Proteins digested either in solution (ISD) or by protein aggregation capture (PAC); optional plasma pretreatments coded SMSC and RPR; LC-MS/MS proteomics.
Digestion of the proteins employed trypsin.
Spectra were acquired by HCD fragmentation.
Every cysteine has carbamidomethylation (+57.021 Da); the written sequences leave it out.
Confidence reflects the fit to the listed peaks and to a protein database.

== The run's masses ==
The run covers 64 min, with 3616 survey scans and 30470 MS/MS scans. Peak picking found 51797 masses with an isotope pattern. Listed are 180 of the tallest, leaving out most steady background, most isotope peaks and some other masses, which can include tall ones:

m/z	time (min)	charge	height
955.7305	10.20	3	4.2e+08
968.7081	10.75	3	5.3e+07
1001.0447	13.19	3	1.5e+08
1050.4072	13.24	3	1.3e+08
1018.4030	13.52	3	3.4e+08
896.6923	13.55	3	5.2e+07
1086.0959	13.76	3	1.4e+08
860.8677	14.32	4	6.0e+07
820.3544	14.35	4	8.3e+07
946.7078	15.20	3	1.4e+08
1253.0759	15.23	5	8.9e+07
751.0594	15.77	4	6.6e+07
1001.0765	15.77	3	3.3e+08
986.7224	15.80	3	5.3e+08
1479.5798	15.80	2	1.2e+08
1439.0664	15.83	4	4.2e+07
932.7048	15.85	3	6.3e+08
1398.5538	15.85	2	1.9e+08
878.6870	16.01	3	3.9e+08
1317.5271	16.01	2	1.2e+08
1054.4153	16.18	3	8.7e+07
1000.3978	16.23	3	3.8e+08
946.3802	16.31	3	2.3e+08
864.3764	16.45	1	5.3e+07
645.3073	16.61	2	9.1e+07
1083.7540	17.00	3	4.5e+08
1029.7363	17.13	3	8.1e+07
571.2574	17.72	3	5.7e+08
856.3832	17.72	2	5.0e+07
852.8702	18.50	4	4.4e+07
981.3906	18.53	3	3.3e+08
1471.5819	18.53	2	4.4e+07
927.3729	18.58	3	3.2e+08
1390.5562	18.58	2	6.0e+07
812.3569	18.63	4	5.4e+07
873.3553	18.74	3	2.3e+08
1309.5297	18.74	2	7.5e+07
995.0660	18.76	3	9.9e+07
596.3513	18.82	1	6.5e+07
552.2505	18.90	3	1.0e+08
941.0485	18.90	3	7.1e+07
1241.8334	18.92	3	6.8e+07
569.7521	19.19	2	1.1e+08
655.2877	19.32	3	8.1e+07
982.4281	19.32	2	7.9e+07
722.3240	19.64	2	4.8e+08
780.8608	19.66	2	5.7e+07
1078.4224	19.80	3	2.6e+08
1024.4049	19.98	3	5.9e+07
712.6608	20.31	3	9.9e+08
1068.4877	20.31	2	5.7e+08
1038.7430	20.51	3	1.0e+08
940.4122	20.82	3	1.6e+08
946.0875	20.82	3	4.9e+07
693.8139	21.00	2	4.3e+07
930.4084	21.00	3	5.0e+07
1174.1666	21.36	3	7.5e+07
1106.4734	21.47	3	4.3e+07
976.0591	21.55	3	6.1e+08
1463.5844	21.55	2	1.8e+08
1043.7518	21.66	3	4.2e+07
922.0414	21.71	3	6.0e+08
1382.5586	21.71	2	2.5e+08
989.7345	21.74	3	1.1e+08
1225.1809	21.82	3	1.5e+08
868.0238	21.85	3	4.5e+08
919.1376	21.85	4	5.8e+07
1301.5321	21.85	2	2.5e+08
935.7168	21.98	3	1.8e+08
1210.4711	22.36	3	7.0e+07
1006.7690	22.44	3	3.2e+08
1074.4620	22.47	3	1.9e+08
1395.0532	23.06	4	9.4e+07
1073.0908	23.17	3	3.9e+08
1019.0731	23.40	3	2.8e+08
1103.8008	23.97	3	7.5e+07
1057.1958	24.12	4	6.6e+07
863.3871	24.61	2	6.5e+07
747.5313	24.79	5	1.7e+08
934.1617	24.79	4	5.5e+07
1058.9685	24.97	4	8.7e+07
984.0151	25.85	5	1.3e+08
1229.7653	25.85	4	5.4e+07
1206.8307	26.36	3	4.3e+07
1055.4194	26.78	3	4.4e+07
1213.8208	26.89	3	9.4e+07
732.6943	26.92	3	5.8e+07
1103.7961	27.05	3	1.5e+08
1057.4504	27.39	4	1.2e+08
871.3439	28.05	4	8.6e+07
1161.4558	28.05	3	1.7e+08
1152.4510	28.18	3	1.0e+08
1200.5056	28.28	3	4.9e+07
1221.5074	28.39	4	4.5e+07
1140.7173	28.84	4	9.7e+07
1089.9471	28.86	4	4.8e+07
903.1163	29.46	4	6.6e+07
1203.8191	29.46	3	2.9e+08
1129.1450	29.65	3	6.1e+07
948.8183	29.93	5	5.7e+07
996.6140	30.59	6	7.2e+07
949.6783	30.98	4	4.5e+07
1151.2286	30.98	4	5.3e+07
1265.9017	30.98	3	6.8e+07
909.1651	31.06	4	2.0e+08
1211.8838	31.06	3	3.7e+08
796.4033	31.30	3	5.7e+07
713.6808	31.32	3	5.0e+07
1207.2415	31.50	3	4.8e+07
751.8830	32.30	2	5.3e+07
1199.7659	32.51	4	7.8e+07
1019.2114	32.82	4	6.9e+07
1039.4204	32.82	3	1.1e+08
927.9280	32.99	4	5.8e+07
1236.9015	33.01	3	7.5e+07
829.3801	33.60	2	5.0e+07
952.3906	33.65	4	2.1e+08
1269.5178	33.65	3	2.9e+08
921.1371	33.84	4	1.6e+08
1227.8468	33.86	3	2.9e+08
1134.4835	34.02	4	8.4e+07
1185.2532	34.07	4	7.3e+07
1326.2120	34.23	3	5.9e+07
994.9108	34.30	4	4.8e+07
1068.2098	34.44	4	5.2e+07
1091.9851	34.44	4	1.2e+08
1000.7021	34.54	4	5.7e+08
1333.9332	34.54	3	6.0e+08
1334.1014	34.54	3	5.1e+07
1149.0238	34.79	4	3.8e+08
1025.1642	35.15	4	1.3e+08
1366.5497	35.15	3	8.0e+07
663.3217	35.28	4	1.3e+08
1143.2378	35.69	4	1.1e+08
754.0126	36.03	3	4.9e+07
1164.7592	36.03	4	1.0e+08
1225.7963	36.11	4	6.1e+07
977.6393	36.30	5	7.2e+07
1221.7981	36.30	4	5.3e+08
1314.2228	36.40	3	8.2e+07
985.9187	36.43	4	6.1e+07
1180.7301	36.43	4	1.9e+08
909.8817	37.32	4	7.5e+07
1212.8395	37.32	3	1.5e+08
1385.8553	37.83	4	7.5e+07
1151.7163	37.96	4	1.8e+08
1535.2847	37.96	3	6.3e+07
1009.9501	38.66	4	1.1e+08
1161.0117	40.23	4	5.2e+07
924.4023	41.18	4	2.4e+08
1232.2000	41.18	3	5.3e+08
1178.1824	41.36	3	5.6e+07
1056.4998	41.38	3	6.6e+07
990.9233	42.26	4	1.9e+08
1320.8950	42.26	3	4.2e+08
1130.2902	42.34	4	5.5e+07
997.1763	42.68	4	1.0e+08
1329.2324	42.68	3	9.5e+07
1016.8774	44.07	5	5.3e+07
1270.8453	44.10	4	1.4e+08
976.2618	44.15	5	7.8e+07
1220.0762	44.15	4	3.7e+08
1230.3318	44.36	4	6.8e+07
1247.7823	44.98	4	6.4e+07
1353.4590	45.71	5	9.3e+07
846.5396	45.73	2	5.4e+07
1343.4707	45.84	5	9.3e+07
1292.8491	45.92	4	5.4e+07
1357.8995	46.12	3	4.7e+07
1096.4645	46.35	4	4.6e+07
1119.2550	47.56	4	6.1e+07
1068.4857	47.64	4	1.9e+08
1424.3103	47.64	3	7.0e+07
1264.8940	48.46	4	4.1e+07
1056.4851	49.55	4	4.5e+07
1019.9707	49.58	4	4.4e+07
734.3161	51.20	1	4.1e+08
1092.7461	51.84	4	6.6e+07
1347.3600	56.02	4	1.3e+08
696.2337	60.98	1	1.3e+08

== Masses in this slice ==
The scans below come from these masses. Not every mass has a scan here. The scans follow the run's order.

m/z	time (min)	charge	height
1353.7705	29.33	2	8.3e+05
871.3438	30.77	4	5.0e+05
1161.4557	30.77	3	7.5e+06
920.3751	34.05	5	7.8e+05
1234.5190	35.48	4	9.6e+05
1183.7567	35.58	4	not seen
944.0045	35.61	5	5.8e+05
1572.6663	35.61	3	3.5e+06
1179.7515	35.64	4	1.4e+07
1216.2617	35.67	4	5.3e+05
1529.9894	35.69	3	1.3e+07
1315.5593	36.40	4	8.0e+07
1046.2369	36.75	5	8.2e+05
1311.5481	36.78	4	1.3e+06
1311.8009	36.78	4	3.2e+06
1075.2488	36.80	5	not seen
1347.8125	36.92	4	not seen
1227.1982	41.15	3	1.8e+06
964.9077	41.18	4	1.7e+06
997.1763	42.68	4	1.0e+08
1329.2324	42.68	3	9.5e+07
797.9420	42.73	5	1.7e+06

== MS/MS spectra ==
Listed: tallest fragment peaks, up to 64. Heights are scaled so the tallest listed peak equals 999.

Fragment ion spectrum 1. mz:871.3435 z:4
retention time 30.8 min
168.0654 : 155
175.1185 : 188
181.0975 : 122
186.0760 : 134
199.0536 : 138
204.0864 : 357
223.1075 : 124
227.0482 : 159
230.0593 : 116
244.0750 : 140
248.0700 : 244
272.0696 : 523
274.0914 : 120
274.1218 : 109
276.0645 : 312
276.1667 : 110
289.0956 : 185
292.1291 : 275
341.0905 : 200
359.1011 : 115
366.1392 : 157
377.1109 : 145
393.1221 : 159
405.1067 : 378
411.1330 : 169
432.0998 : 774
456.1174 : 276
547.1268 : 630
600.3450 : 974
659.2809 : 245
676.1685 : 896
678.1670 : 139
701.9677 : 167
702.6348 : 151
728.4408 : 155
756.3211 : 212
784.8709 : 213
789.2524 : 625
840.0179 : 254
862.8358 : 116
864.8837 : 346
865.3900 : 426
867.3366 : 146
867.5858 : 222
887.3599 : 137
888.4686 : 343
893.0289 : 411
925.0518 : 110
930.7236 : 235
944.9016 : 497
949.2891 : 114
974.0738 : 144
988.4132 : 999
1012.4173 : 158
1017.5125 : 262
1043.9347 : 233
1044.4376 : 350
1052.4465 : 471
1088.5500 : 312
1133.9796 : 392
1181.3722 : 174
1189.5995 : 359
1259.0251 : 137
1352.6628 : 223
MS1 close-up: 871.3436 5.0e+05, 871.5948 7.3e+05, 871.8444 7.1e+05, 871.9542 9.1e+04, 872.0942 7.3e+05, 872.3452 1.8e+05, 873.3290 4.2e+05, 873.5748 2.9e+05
Rank 1: CQCDELCSYYQSCCTDYTAECKPQVTR
Probability correct: 98%
Ion assignments: [(175.12, "y1"), (276.17, "y2"), (600.35, "y5"), (728.44, "y6"), (888.47, "y7"), (1017.51, "y8"), (1088.55, "y9"), (1189.60, "y10"), (1352.66, "y11"), (784.87, "y13^2+"), (864.88, "y14^2+"), (944.90, "y15^2+"), (988.41, "y16^2+"), (659.28, "y16^3+"), (1052.45, "y17^2+"), (701.97, "y17^3+"), (1133.98, "y18^2+"), (756.32, "y18^3+"), (1259.03, "y20^2+"), (893.03, "y21^3+"), (930.72, "y22^3+"), (289.10, "b2"), (1043.93, "y17-17^2+"), (272.07, "b2-17"), (432.10, "b3-17"), (547.13, "b4-17"), (676.17, "b5-17"), (789.25, "b6-17"), (949.29, "b7-17"), (230.06, "int. CS-18"), (248.07, "int. CS"), (274.12, "int. LC"), (276.06, "int. CD"), (292.13, "int. YQ"), (359.10, "int. CTD-18"), (377.11, "int. CTD"), (393.12, "int. CSY-18"), (405.11, "int. CDE"), (411.13, "int. CSY"), (865.39, "y14^2+ isotope"), (1044.44, "y17-17^2+ isotope")]

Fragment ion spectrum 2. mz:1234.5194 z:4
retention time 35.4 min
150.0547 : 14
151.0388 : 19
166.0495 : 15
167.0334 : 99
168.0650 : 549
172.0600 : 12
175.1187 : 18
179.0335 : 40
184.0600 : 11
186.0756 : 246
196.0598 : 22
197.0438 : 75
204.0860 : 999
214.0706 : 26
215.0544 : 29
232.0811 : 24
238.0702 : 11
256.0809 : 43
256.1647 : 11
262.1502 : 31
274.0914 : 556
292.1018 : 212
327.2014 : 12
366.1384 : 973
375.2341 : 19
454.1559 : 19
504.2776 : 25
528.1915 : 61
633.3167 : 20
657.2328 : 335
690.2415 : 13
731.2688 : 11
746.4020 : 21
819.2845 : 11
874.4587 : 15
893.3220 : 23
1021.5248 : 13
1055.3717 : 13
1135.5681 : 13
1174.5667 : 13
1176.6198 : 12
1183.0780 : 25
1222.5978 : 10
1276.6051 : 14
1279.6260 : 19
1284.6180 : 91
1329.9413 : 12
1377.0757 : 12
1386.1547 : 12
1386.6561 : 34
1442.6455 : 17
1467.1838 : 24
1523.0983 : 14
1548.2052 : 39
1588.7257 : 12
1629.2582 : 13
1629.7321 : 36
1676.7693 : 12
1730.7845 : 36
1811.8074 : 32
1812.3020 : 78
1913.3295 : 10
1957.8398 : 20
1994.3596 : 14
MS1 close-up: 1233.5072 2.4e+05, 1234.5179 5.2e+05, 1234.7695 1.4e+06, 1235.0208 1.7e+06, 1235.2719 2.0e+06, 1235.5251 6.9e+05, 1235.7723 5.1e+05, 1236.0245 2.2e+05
Rank 1: AALAAFNAQNN(+2569.90)GSNFQLEEISR
Probability correct: 90%
Ion assignments: [(175.12, "y1"), (262.15, "y2"), (375.23, "y3"), (504.28, "y4"), (633.32, "y5"), (746.40, "y6"), (874.46, "y7"), (1021.52, "y8"), (1135.57, "y9"), (1222.60, "y10"), (1279.63, "y11"), (256.16, "b3"), (327.20, "b4"), (168.07, "oxonium HexNAc-2H2O"), (186.08, "oxonium HexNAc-H2O"), (204.09, "oxonium HexNAc"), (274.09, "oxonium NeuAc-H2O"), (292.10, "oxonium NeuAc"), (366.14, "oxonium HexHexNAc"), (528.19, "oxonium Hex2HexNAc"), (657.23, "oxonium HexHexNAcNeuAc"), (1183.08, "Y0^2+"), (1284.62, "Y1^2+"), (1386.15, "Y2^2+"), (1467.18, "Y3^2+"), (1548.21, "Y4^2+"), (1386.66, "Y2^2+ isotope")]

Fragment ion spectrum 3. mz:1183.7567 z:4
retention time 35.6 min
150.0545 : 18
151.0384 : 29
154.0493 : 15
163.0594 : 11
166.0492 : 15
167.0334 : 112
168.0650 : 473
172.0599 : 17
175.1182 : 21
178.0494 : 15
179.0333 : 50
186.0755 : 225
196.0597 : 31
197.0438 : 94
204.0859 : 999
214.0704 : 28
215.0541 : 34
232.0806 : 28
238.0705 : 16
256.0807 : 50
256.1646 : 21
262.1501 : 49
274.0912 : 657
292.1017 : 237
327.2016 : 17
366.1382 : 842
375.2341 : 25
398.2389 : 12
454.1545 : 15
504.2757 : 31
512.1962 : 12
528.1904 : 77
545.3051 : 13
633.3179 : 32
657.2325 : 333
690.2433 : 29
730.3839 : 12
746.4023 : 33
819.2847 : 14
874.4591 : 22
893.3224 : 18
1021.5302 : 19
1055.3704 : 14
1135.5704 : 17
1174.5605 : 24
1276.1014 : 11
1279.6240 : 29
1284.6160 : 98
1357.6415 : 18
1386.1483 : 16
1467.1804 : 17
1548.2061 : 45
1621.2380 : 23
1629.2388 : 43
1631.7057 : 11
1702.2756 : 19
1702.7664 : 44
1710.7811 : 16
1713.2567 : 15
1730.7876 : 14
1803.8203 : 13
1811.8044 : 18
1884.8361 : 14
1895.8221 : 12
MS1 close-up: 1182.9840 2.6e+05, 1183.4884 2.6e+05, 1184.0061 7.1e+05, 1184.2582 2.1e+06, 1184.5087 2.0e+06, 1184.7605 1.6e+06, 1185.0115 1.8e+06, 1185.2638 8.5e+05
Rank 1: AALAAFNAQNNGSNFQLEEISR, glycosylated (about 2367 Da of glycan, composition uncertain)
Probability correct: 90%
Ion assignments: [(175.12, "y1"), (262.15, "y2"), (375.23, "y3"), (504.28, "y4"), (633.32, "y5"), (746.40, "y6"), (874.46, "y7"), (1021.53, "y8"), (1135.57, "y9"), (1279.62, "y11"), (256.16, "b3"), (327.20, "b4"), (398.24, "b5"), (545.31, "b6"), (730.38, "b8"), (1803.82, "y16-17"), (168.07, "oxonium HexNAc-2H2O"), (186.08, "oxonium HexNAc-H2O"), (204.09, "oxonium HexNAc"), (274.09, "oxonium NeuAc-H2O"), (292.10, "oxonium NeuAc"), (366.14, "oxonium HexHexNAc"), (528.19, "oxonium Hex2HexNAc"), (657.23, "oxonium HexHexNAcNeuAc"), (1284.62, "Y1^2+"), (1386.15, "Y2^2+"), (1467.18, "Y3^2+"), (1548.21, "Y4^2+"), (1629.24, "Y5^2+")]

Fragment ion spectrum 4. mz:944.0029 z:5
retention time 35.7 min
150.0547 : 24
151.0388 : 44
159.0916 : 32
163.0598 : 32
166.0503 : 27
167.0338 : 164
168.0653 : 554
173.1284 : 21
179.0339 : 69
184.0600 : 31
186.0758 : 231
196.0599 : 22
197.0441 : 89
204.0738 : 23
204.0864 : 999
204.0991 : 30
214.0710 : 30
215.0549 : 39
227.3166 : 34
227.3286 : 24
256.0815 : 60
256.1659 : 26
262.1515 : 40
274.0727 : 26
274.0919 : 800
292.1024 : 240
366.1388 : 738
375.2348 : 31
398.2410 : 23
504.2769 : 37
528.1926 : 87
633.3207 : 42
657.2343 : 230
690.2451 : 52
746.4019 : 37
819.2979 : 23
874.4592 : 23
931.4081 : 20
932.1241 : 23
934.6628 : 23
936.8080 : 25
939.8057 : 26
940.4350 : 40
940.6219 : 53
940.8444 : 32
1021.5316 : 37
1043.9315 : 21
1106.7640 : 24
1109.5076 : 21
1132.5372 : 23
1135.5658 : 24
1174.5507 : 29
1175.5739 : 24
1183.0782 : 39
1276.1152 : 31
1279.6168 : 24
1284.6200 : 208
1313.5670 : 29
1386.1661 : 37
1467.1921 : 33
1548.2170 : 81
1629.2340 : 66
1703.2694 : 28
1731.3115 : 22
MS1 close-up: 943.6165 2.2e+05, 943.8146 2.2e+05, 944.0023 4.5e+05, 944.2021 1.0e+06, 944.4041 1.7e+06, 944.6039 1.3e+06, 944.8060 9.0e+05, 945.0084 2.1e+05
Rank 1: AALAAFNAQNNGSNFQLEEISR carrying about 2351 Da of N-glycan of unsettled composition
Probability correct: 90%
Ion assignments: [(262.15, "y2"), (375.23, "y3"), (504.28, "y4"), (633.32, "y5"), (746.40, "y6"), (874.46, "y7"), (1021.53, "y8"), (1135.57, "y9"), (1279.62, "y11"), (256.17, "b3"), (398.24, "b5"), (168.07, "oxonium HexNAc-2H2O"), (186.08, "oxonium HexNAc-H2O"), (204.09, "oxonium HexNAc"), (366.14, "oxonium HexHexNAc"), (528.19, "oxonium Hex2HexNAc"), (1183.08, "Y0^2+"), (1284.62, "Y1^2+"), (1386.17, "Y2^2+"), (1467.19, "Y3^2+"), (1548.22, "Y4^2+"), (1629.23, "Y5^2+")]

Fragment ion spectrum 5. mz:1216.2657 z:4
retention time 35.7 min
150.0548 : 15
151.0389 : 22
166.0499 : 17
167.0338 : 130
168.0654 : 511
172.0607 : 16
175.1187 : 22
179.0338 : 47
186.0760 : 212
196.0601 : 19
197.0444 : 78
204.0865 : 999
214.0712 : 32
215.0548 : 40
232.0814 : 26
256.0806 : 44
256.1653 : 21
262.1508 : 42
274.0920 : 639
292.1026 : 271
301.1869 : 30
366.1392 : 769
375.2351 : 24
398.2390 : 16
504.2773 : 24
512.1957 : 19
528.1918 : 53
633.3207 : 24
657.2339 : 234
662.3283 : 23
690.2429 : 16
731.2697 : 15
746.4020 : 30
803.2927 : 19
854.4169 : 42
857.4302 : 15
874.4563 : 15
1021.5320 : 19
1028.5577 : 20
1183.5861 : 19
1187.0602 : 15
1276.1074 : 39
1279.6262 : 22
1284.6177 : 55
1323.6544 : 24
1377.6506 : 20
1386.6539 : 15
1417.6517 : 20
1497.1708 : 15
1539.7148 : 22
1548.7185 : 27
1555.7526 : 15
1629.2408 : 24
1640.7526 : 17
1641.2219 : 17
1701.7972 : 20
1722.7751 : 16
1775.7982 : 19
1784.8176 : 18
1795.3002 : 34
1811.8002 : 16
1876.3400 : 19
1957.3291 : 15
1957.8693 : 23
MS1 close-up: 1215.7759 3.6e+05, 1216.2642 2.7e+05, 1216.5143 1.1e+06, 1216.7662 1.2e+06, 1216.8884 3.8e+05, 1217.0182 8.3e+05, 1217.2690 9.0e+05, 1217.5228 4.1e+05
Rank 1: AALAAFNAQNNGSNFQLEEISR with an N-glycan of about 2497 Da, composition not settled
Probability correct: 90%
Ion assignments: [(175.12, "y1"), (262.15, "y2"), (375.24, "y3"), (504.28, "y4"), (633.32, "y5"), (746.40, "y6"), (874.46, "y7"), (1021.53, "y8"), (1279.63, "y11"), (256.17, "b3"), (398.24, "b5"), (857.43, "y7-17"), (168.07, "oxonium HexNAc-2H2O"), (186.08, "oxonium HexNAc-H2O"), (204.09, "oxonium HexNAc"), (366.14, "oxonium HexHexNAc"), (512.20, "oxonium HexHexNAcFuc"), (528.19, "oxonium Hex2HexNAc"), (1284.62, "Y1^2+"), (1629.24, "Y5^2+")]

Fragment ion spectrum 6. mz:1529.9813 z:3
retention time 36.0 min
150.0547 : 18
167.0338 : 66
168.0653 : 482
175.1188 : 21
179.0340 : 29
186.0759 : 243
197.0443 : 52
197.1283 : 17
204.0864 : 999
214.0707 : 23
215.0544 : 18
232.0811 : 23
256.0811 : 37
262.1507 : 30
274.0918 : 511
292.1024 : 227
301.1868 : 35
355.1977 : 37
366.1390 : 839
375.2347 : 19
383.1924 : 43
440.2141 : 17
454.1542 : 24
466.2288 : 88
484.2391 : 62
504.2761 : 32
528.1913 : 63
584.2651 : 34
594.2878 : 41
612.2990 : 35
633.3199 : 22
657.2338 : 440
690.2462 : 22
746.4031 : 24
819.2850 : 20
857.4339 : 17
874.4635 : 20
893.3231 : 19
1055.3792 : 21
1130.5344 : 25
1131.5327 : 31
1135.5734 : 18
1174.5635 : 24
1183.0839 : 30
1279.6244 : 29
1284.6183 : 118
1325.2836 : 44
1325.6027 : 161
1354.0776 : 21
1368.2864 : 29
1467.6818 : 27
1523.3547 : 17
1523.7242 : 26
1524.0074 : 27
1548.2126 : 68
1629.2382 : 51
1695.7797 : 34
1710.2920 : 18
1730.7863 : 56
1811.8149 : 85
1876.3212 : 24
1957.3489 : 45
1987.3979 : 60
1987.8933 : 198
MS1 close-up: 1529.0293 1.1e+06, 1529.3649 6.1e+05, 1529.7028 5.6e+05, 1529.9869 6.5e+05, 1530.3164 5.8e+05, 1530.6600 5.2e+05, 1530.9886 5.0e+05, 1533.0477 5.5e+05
Rank 1: AALAAFNAQNNGSNFQLEEISR with an N-glycan of about 2223 Da, composition not settled
Probability correct: 90%
Ion assignments: [(175.12, "y1"), (262.15, "y2"), (375.23, "y3"), (504.28, "y4"), (633.32, "y5"), (746.40, "y6"), (874.46, "y7"), (1135.57, "y9"), (1279.62, "y11"), (857.43, "y7-17"), (168.07, "oxonium HexNAc-2H2O"), (186.08, "oxonium HexNAc-H2O"), (204.09, "oxonium HexNAc"), (366.14, "oxonium HexHexNAc"), (528.19, "oxonium Hex2HexNAc"), (1183.08, "Y0^2+"), (1284.62, "Y1^2+"), (1548.21, "Y4^2+"), (1629.24, "Y5^2+")]

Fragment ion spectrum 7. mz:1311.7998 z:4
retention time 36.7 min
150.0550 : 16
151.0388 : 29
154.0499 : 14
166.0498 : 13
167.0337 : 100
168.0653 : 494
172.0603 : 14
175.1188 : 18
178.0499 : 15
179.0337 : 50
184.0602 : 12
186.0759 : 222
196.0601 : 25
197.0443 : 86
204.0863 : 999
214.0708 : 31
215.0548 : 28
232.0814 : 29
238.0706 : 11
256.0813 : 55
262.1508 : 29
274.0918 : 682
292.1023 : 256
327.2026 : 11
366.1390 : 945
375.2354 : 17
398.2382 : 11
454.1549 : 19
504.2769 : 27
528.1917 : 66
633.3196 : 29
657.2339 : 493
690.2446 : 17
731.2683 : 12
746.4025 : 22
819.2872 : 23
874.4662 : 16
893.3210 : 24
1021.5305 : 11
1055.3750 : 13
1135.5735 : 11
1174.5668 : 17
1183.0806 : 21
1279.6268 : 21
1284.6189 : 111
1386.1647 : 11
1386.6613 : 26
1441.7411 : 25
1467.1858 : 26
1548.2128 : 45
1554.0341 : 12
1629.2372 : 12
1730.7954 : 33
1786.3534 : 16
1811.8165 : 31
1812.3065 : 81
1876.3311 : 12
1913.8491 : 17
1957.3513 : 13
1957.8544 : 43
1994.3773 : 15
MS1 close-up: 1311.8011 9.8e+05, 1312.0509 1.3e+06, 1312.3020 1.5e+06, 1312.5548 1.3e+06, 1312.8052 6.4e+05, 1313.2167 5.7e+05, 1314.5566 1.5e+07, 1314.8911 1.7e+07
Rank 1: AALAAFNAQNNGSNFQLEEISR carrying about 2879 Da of N-glycan of unsettled composition
Probability correct: 90%
Ion assignments: [(175.12, "y1"), (262.15, "y2"), (375.24, "y3"), (504.28, "y4"), (633.32, "y5"), (746.40, "y6"), (874.47, "y7"), (1021.53, "y8"), (1135.57, "y9"), (1279.63, "y11"), (327.20, "b4"), (398.24, "b5"), (168.07, "oxonium HexNAc-2H2O"), (186.08, "oxonium HexNAc-H2O"), (204.09, "oxonium HexNAc"), (274.09, "oxonium NeuAc-H2O"), (292.10, "oxonium NeuAc"), (366.14, "oxonium HexHexNAc"), (528.19, "oxonium Hex2HexNAc"), (657.23, "oxonium HexHexNAcNeuAc"), (1183.08, "Y0^2+"), (1284.62, "Y1^2+"), (1386.16, "Y2^2+"), (1467.19, "Y3^2+"), (1548.21, "Y4^2+"), (1629.24, "Y5^2+"), (1386.66, "Y2^2+ isotope")]

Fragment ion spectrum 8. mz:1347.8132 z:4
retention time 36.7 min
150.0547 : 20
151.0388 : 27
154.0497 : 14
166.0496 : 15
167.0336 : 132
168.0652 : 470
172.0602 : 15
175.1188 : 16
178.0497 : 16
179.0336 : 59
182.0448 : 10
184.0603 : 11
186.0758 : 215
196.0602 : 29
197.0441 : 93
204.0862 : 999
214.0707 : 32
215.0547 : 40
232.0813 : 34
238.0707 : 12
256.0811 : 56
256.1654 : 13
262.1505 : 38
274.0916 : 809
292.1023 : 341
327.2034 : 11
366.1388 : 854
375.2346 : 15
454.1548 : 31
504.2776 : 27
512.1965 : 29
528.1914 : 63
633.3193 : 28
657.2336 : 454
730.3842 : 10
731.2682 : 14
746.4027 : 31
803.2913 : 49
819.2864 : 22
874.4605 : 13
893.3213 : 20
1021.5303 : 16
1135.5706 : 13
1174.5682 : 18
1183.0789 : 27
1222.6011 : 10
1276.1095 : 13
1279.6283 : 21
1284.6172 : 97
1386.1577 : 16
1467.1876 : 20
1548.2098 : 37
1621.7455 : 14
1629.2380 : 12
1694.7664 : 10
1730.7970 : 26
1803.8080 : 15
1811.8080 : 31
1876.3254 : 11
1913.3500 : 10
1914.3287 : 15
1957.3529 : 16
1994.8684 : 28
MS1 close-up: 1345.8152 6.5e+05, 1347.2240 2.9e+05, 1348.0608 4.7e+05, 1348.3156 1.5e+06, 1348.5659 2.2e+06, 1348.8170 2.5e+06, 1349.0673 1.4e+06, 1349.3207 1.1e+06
Rank 1: AALAAFNAQNNGSNFQLEEISR plus an N-glycan near 3023 Da; its composition is open
Probability correct: 90%
Ion assignments: [(175.12, "y1"), (262.15, "y2"), (375.23, "y3"), (504.28, "y4"), (633.32, "y5"), (746.40, "y6"), (874.46, "y7"), (1021.53, "y8"), (1135.57, "y9"), (1222.60, "y10"), (1279.63, "y11"), (256.17, "b3"), (327.20, "b4"), (730.38, "b8"), (1803.81, "y16-17"), (168.07, "oxonium HexNAc-2H2O"), (186.08, "oxonium HexNAc-H2O"), (204.09, "oxonium HexNAc"), (274.09, "oxonium NeuAc-H2O"), (292.10, "oxonium NeuAc"), (366.14, "oxonium HexHexNAc"), (528.19, "oxonium Hex2HexNAc"), (657.23, "oxonium HexHexNAcNeuAc"), (1183.08, "Y0^2+"), (1284.62, "Y1^2+"), (1386.16, "Y2^2+"), (1467.19, "Y3^2+"), (1548.21, "Y4^2+"), (1629.24, "Y5^2+")]

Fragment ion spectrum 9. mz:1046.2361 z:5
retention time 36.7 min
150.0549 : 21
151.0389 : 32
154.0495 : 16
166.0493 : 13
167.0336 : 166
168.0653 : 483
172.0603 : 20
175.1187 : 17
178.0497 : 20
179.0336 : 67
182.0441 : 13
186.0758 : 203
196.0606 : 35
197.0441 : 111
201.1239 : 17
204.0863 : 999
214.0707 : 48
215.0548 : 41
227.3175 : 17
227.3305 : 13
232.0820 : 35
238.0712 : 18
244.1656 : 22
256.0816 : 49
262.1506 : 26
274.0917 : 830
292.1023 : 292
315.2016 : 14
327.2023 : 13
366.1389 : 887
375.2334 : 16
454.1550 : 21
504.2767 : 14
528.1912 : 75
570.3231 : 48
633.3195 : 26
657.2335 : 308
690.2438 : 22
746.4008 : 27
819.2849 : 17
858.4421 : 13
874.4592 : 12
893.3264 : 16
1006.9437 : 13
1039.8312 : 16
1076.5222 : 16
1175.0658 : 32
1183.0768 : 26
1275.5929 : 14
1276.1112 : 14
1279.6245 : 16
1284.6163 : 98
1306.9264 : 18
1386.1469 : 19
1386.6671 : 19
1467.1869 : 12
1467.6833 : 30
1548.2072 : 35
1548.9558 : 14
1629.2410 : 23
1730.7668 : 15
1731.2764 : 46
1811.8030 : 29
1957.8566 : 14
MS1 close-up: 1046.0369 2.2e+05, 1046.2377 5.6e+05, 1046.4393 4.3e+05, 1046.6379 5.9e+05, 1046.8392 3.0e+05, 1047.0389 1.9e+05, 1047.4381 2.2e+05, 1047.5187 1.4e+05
Rank 1: AALAAFNAQNN(+2861.00)GSNFQLEEISR as its M+1 isotope
Probability correct: 90%
Ion assignments: [(175.12, "y1"), (262.15, "y2"), (375.23, "y3"), (504.28, "y4"), (633.32, "y5"), (746.40, "y6"), (874.46, "y7"), (1279.62, "y11"), (327.20, "b4"), (858.44, "b9"), (168.07, "oxonium HexNAc-2H2O"), (186.08, "oxonium HexNAc-H2O"), (204.09, "oxonium HexNAc"), (274.09, "oxonium NeuAc-H2O"), (292.10, "oxonium NeuAc"), (366.14, "oxonium HexHexNAc"), (528.19, "oxonium Hex2HexNAc"), (657.23, "oxonium HexHexNAcNeuAc"), (1183.08, "Y0^2+"), (1284.62, "Y1^2+"), (1386.15, "Y2^2+"), (1467.19, "Y3^2+"), (1548.21, "Y4^2+"), (1629.24, "Y5^2+"), (201.12, "int. IS"), (1467.68, "Y3^2+ isotope")]

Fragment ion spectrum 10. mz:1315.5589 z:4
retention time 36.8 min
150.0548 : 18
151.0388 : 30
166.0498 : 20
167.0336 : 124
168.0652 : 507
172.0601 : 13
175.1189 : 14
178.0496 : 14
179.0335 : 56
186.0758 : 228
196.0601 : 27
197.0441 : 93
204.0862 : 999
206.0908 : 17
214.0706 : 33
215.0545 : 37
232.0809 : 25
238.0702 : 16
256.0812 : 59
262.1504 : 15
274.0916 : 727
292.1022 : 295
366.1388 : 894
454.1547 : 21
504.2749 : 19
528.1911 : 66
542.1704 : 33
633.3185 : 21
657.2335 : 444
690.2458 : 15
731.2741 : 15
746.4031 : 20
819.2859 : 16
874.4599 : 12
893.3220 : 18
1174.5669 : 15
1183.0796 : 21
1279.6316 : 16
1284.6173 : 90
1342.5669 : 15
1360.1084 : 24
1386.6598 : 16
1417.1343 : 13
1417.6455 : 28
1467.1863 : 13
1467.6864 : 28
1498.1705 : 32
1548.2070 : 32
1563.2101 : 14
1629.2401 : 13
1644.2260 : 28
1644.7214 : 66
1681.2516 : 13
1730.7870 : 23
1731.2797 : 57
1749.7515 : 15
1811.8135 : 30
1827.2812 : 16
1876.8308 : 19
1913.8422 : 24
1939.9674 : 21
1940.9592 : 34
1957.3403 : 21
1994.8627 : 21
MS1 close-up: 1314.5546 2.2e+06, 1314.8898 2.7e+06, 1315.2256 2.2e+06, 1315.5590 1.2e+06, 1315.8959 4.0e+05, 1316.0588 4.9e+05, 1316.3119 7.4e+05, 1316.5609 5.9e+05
Rank 1: AALAAFNAQNNGSNFQLEEISR, glycosylated (about 2894 Da of glycan, composition uncertain)
Probability correct: 90%
Ion assignments: [(175.12, "y1"), (262.15, "y2"), (504.27, "y4"), (633.32, "y5"), (746.40, "y6"), (874.46, "y7"), (1279.63, "y11"), (168.07, "oxonium HexNAc-2H2O"), (186.08, "oxonium HexNAc-H2O"), (204.09, "oxonium HexNAc"), (274.09, "oxonium NeuAc-H2O"), (292.10, "oxonium NeuAc"), (366.14, "oxonium HexHexNAc"), (528.19, "oxonium Hex2HexNAc"), (657.23, "oxonium HexHexNAcNeuAc"), (1183.08, "Y0^2+"), (1284.62, "Y1^2+"), (1467.19, "Y3^2+"), (1548.21, "Y4^2+"), (1629.24, "Y5^2+"), (1467.69, "Y3^2+ isotope")]

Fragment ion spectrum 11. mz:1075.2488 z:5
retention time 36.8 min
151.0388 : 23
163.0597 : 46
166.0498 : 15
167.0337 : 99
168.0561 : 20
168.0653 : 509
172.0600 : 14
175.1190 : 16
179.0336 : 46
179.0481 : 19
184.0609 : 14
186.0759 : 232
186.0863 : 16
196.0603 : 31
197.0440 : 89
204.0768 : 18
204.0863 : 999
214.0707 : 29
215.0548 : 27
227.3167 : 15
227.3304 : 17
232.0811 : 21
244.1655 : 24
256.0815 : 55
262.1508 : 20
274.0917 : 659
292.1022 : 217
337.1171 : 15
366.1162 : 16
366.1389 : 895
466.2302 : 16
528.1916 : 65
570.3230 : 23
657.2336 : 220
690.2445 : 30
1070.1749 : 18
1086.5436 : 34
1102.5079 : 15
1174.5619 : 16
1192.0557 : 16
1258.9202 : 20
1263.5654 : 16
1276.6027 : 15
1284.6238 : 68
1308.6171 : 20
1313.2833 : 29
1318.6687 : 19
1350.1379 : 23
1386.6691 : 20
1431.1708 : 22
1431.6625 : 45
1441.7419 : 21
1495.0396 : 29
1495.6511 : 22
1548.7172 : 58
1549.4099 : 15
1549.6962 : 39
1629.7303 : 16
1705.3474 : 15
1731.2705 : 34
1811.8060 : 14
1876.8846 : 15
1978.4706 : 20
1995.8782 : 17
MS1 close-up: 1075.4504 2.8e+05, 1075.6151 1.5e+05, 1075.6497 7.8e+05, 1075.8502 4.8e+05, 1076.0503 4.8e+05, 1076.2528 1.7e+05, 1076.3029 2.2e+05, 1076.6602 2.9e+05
Rank 1: unassigned

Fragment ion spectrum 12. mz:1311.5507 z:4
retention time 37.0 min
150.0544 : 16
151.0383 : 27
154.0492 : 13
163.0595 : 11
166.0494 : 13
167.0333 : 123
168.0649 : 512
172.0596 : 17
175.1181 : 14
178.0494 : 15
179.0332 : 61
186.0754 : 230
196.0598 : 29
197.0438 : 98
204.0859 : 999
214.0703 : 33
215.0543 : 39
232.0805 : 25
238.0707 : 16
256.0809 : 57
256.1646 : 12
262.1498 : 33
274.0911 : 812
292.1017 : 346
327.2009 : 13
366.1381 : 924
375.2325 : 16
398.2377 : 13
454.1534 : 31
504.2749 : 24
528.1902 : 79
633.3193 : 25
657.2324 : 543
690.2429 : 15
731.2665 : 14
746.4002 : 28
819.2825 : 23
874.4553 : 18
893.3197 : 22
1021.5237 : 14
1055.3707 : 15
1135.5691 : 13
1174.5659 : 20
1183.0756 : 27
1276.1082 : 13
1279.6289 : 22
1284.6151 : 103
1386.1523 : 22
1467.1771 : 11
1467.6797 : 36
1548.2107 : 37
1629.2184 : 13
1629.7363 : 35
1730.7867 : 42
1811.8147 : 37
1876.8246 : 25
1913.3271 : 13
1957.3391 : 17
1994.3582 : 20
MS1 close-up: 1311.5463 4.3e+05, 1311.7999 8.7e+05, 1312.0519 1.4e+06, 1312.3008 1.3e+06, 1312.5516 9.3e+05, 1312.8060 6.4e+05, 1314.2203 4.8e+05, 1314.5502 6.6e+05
Rank 1: AALAAFNAQNNGSNFQLEEISR with an N-glycan of about 2878 Da, composition not settled
Probability correct: 90%
Ion assignments: [(175.12, "y1"), (262.15, "y2"), (375.23, "y3"), (504.27, "y4"), (633.32, "y5"), (746.40, "y6"), (874.46, "y7"), (1021.52, "y8"), (1135.57, "y9"), (1279.63, "y11"), (256.16, "b3"), (327.20, "b4"), (398.24, "b5"), (168.06, "oxonium HexNAc-2H2O"), (186.08, "oxonium HexNAc-H2O"), (204.09, "oxonium HexNAc"), (274.09, "oxonium NeuAc-H2O"), (292.10, "oxonium NeuAc"), (366.14, "oxonium HexHexNAc"), (528.19, "oxonium Hex2HexNAc"), (657.23, "oxonium HexHexNAcNeuAc"), (1183.08, "Y0^2+"), (1284.62, "Y1^2+"), (1386.15, "Y2^2+"), (1467.18, "Y3^2+"), (1548.21, "Y4^2+"), (1629.22, "Y5^2+"), (1467.68, "Y3^2+ isotope")]

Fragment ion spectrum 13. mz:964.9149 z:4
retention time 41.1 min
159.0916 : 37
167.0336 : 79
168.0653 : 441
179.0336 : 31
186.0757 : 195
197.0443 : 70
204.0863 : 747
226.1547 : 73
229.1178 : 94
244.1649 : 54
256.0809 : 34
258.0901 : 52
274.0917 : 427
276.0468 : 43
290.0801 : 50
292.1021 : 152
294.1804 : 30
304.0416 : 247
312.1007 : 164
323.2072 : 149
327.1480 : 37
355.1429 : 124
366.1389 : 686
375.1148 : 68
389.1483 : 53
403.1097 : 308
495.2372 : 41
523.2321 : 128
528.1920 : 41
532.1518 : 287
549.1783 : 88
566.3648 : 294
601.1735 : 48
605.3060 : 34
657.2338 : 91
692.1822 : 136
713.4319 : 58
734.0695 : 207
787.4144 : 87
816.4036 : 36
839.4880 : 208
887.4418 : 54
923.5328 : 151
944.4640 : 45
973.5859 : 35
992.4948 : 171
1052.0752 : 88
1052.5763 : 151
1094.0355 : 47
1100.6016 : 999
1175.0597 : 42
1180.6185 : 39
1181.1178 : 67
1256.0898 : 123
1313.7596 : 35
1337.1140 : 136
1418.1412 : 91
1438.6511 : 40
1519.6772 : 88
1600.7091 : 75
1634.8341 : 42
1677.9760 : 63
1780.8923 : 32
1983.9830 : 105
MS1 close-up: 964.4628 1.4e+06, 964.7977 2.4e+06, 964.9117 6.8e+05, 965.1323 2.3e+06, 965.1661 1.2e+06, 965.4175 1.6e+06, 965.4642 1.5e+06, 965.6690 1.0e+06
Rank 1: no confident match

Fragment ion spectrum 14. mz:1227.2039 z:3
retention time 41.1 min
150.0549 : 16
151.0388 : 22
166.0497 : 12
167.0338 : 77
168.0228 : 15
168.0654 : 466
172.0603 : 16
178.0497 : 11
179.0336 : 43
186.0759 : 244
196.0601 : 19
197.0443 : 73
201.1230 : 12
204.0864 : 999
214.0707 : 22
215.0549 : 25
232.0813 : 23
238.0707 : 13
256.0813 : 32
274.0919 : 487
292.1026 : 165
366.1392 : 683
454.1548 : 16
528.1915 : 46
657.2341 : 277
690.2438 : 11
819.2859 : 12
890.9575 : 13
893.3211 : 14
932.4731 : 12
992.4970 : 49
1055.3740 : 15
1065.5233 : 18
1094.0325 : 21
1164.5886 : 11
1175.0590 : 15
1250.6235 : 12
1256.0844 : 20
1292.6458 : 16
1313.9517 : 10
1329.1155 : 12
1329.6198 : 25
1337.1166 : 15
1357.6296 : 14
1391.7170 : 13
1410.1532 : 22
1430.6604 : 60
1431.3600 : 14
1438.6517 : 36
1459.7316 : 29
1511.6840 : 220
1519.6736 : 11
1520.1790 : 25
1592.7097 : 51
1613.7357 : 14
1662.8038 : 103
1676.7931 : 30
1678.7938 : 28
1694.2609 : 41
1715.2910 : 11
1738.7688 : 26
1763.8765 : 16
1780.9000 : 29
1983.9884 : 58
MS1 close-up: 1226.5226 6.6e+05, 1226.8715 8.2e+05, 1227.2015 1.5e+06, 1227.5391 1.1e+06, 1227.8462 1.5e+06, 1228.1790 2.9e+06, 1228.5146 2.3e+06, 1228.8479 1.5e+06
Rank 1: DLQSLEDILHQVEN(+1897.68)K as its M+1 isotope
Probability correct: 90%
Ion assignments: [(1164.59, "b10"), (1292.65, "b11"), (1391.72, "b12"), (201.12, "a2"), (168.07, "oxonium HexNAc-2H2O"), (186.08, "oxonium HexNAc-H2O"), (204.09, "oxonium HexNAc"), (274.09, "oxonium NeuAc-H2O"), (292.10, "oxonium NeuAc"), (366.14, "oxonium HexHexNAc"), (528.19, "oxonium Hex2HexNAc"), (657.23, "oxonium HexHexNAcNeuAc"), (890.96, "Y0^2+"), (992.50, "Y1^2+"), (1065.52, "Y1+Fuc^2+"), (1094.03, "Y2^2+"), (1175.06, "Y3^2+"), (1256.08, "Y4^2+"), (1337.12, "Y5^2+"), (1780.90, "Y0"), (1983.99, "Y1")]

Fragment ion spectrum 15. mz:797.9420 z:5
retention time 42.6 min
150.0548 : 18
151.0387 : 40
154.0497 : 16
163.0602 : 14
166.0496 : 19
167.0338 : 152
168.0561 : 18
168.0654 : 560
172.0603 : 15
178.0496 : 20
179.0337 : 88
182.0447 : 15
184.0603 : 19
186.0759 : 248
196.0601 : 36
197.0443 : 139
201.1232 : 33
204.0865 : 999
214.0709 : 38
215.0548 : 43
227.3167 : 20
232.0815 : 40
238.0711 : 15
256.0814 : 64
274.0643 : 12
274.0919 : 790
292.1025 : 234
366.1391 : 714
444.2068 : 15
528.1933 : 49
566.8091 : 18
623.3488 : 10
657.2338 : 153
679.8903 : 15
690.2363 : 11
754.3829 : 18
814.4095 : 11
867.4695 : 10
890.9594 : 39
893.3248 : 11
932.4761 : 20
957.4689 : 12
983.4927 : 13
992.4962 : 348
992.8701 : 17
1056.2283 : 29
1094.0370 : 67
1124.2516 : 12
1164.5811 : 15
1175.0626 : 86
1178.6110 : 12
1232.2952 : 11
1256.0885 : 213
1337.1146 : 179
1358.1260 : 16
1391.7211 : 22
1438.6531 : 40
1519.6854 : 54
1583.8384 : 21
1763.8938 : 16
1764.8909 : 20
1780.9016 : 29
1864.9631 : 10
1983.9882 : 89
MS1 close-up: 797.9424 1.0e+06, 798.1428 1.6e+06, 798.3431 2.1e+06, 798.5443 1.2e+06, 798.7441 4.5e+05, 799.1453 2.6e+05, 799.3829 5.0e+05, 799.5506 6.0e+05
Rank 1: DLQSLEDILHQVEN(+2204.77)K
Probability correct: 90%
Ion assignments: [(754.38, "y6"), (867.47, "y7"), (444.21, "b4"), (1164.58, "b10"), (1391.72, "b12"), (201.12, "a2"), (168.07, "oxonium HexNAc-2H2O"), (186.08, "oxonium HexNAc-H2O"), (204.09, "oxonium HexNAc"), (274.09, "oxonium NeuAc-H2O"), (292.10, "oxonium NeuAc"), (366.14, "oxonium HexHexNAc"), (528.19, "oxonium Hex2HexNAc"), (657.23, "oxonium HexHexNAcNeuAc"), (890.96, "Y0^2+"), (992.50, "Y1^2+"), (1094.04, "Y2^2+"), (1175.06, "Y3^2+"), (1256.09, "Y4^2+"), (1337.11, "Y5^2+"), (1780.90, "Y0"), (1983.99, "Y1")]

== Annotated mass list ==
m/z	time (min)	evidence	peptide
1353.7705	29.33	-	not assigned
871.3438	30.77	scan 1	CQCDELCSYYQSCCTDYTAECKPQVTR
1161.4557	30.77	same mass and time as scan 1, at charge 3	CQCDELCSYYQSCCTDYTAECKPQVTR
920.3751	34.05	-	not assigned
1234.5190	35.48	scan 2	AALAAFNAQNN(+2569.90)GSNFQLEEISR
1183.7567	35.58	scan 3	AALAAFNAQNNGSNFQLEEISR carrying about 2367 Da of N-glycan of unsettled composition
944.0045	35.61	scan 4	AALAAFNAQNNGSNFQLEEISR with an N-glycan of about 2351 Da, composition not settled
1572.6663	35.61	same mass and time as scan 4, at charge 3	AALAAFNAQNNGSNFQLEEISR, glycosylated (about 2351 Da of glycan, composition uncertain)
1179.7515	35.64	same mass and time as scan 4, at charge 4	AALAAFNAQNNGSNFQLEEISR plus an N-glycan near 2351 Da; its composition is open
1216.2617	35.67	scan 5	AALAAFNAQNNGSNFQLEEISR, glycosylated (about 2497 Da of glycan, composition uncertain)
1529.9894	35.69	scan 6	AALAAFNAQNNGSNFQLEEISR, glycosylated (about 2223 Da of glycan, composition uncertain)
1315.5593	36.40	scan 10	AALAAFNAQNNGSNFQLEEISR carrying about 2894 Da of N-glycan of unsettled composition
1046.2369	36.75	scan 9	AALAAFNAQNN(+2861.00)GSNFQLEEISR as its M+1 isotope
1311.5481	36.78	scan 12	AALAAFNAQNNGSNFQLEEISR carrying about 2878 Da of N-glycan of unsettled composition
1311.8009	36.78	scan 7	AALAAFNAQNNGSNFQLEEISR, glycosylated (about 2879 Da of glycan, composition uncertain)
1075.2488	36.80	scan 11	not assigned
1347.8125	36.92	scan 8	AALAAFNAQNNGSNFQLEEISR, glycosylated (about 3023 Da of glycan, composition uncertain)
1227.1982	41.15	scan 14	DLQSLEDILHQVEN(+1897.68)K as its M+1 isotope
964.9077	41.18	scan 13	not assigned
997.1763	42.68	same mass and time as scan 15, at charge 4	DLQSLEDILHQVEN(+2204.77)K
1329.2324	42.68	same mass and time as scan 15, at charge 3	DLQSLEDILHQVEN(+2204.77)K
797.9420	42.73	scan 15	DLQSLEDILHQVEN(+2204.77)K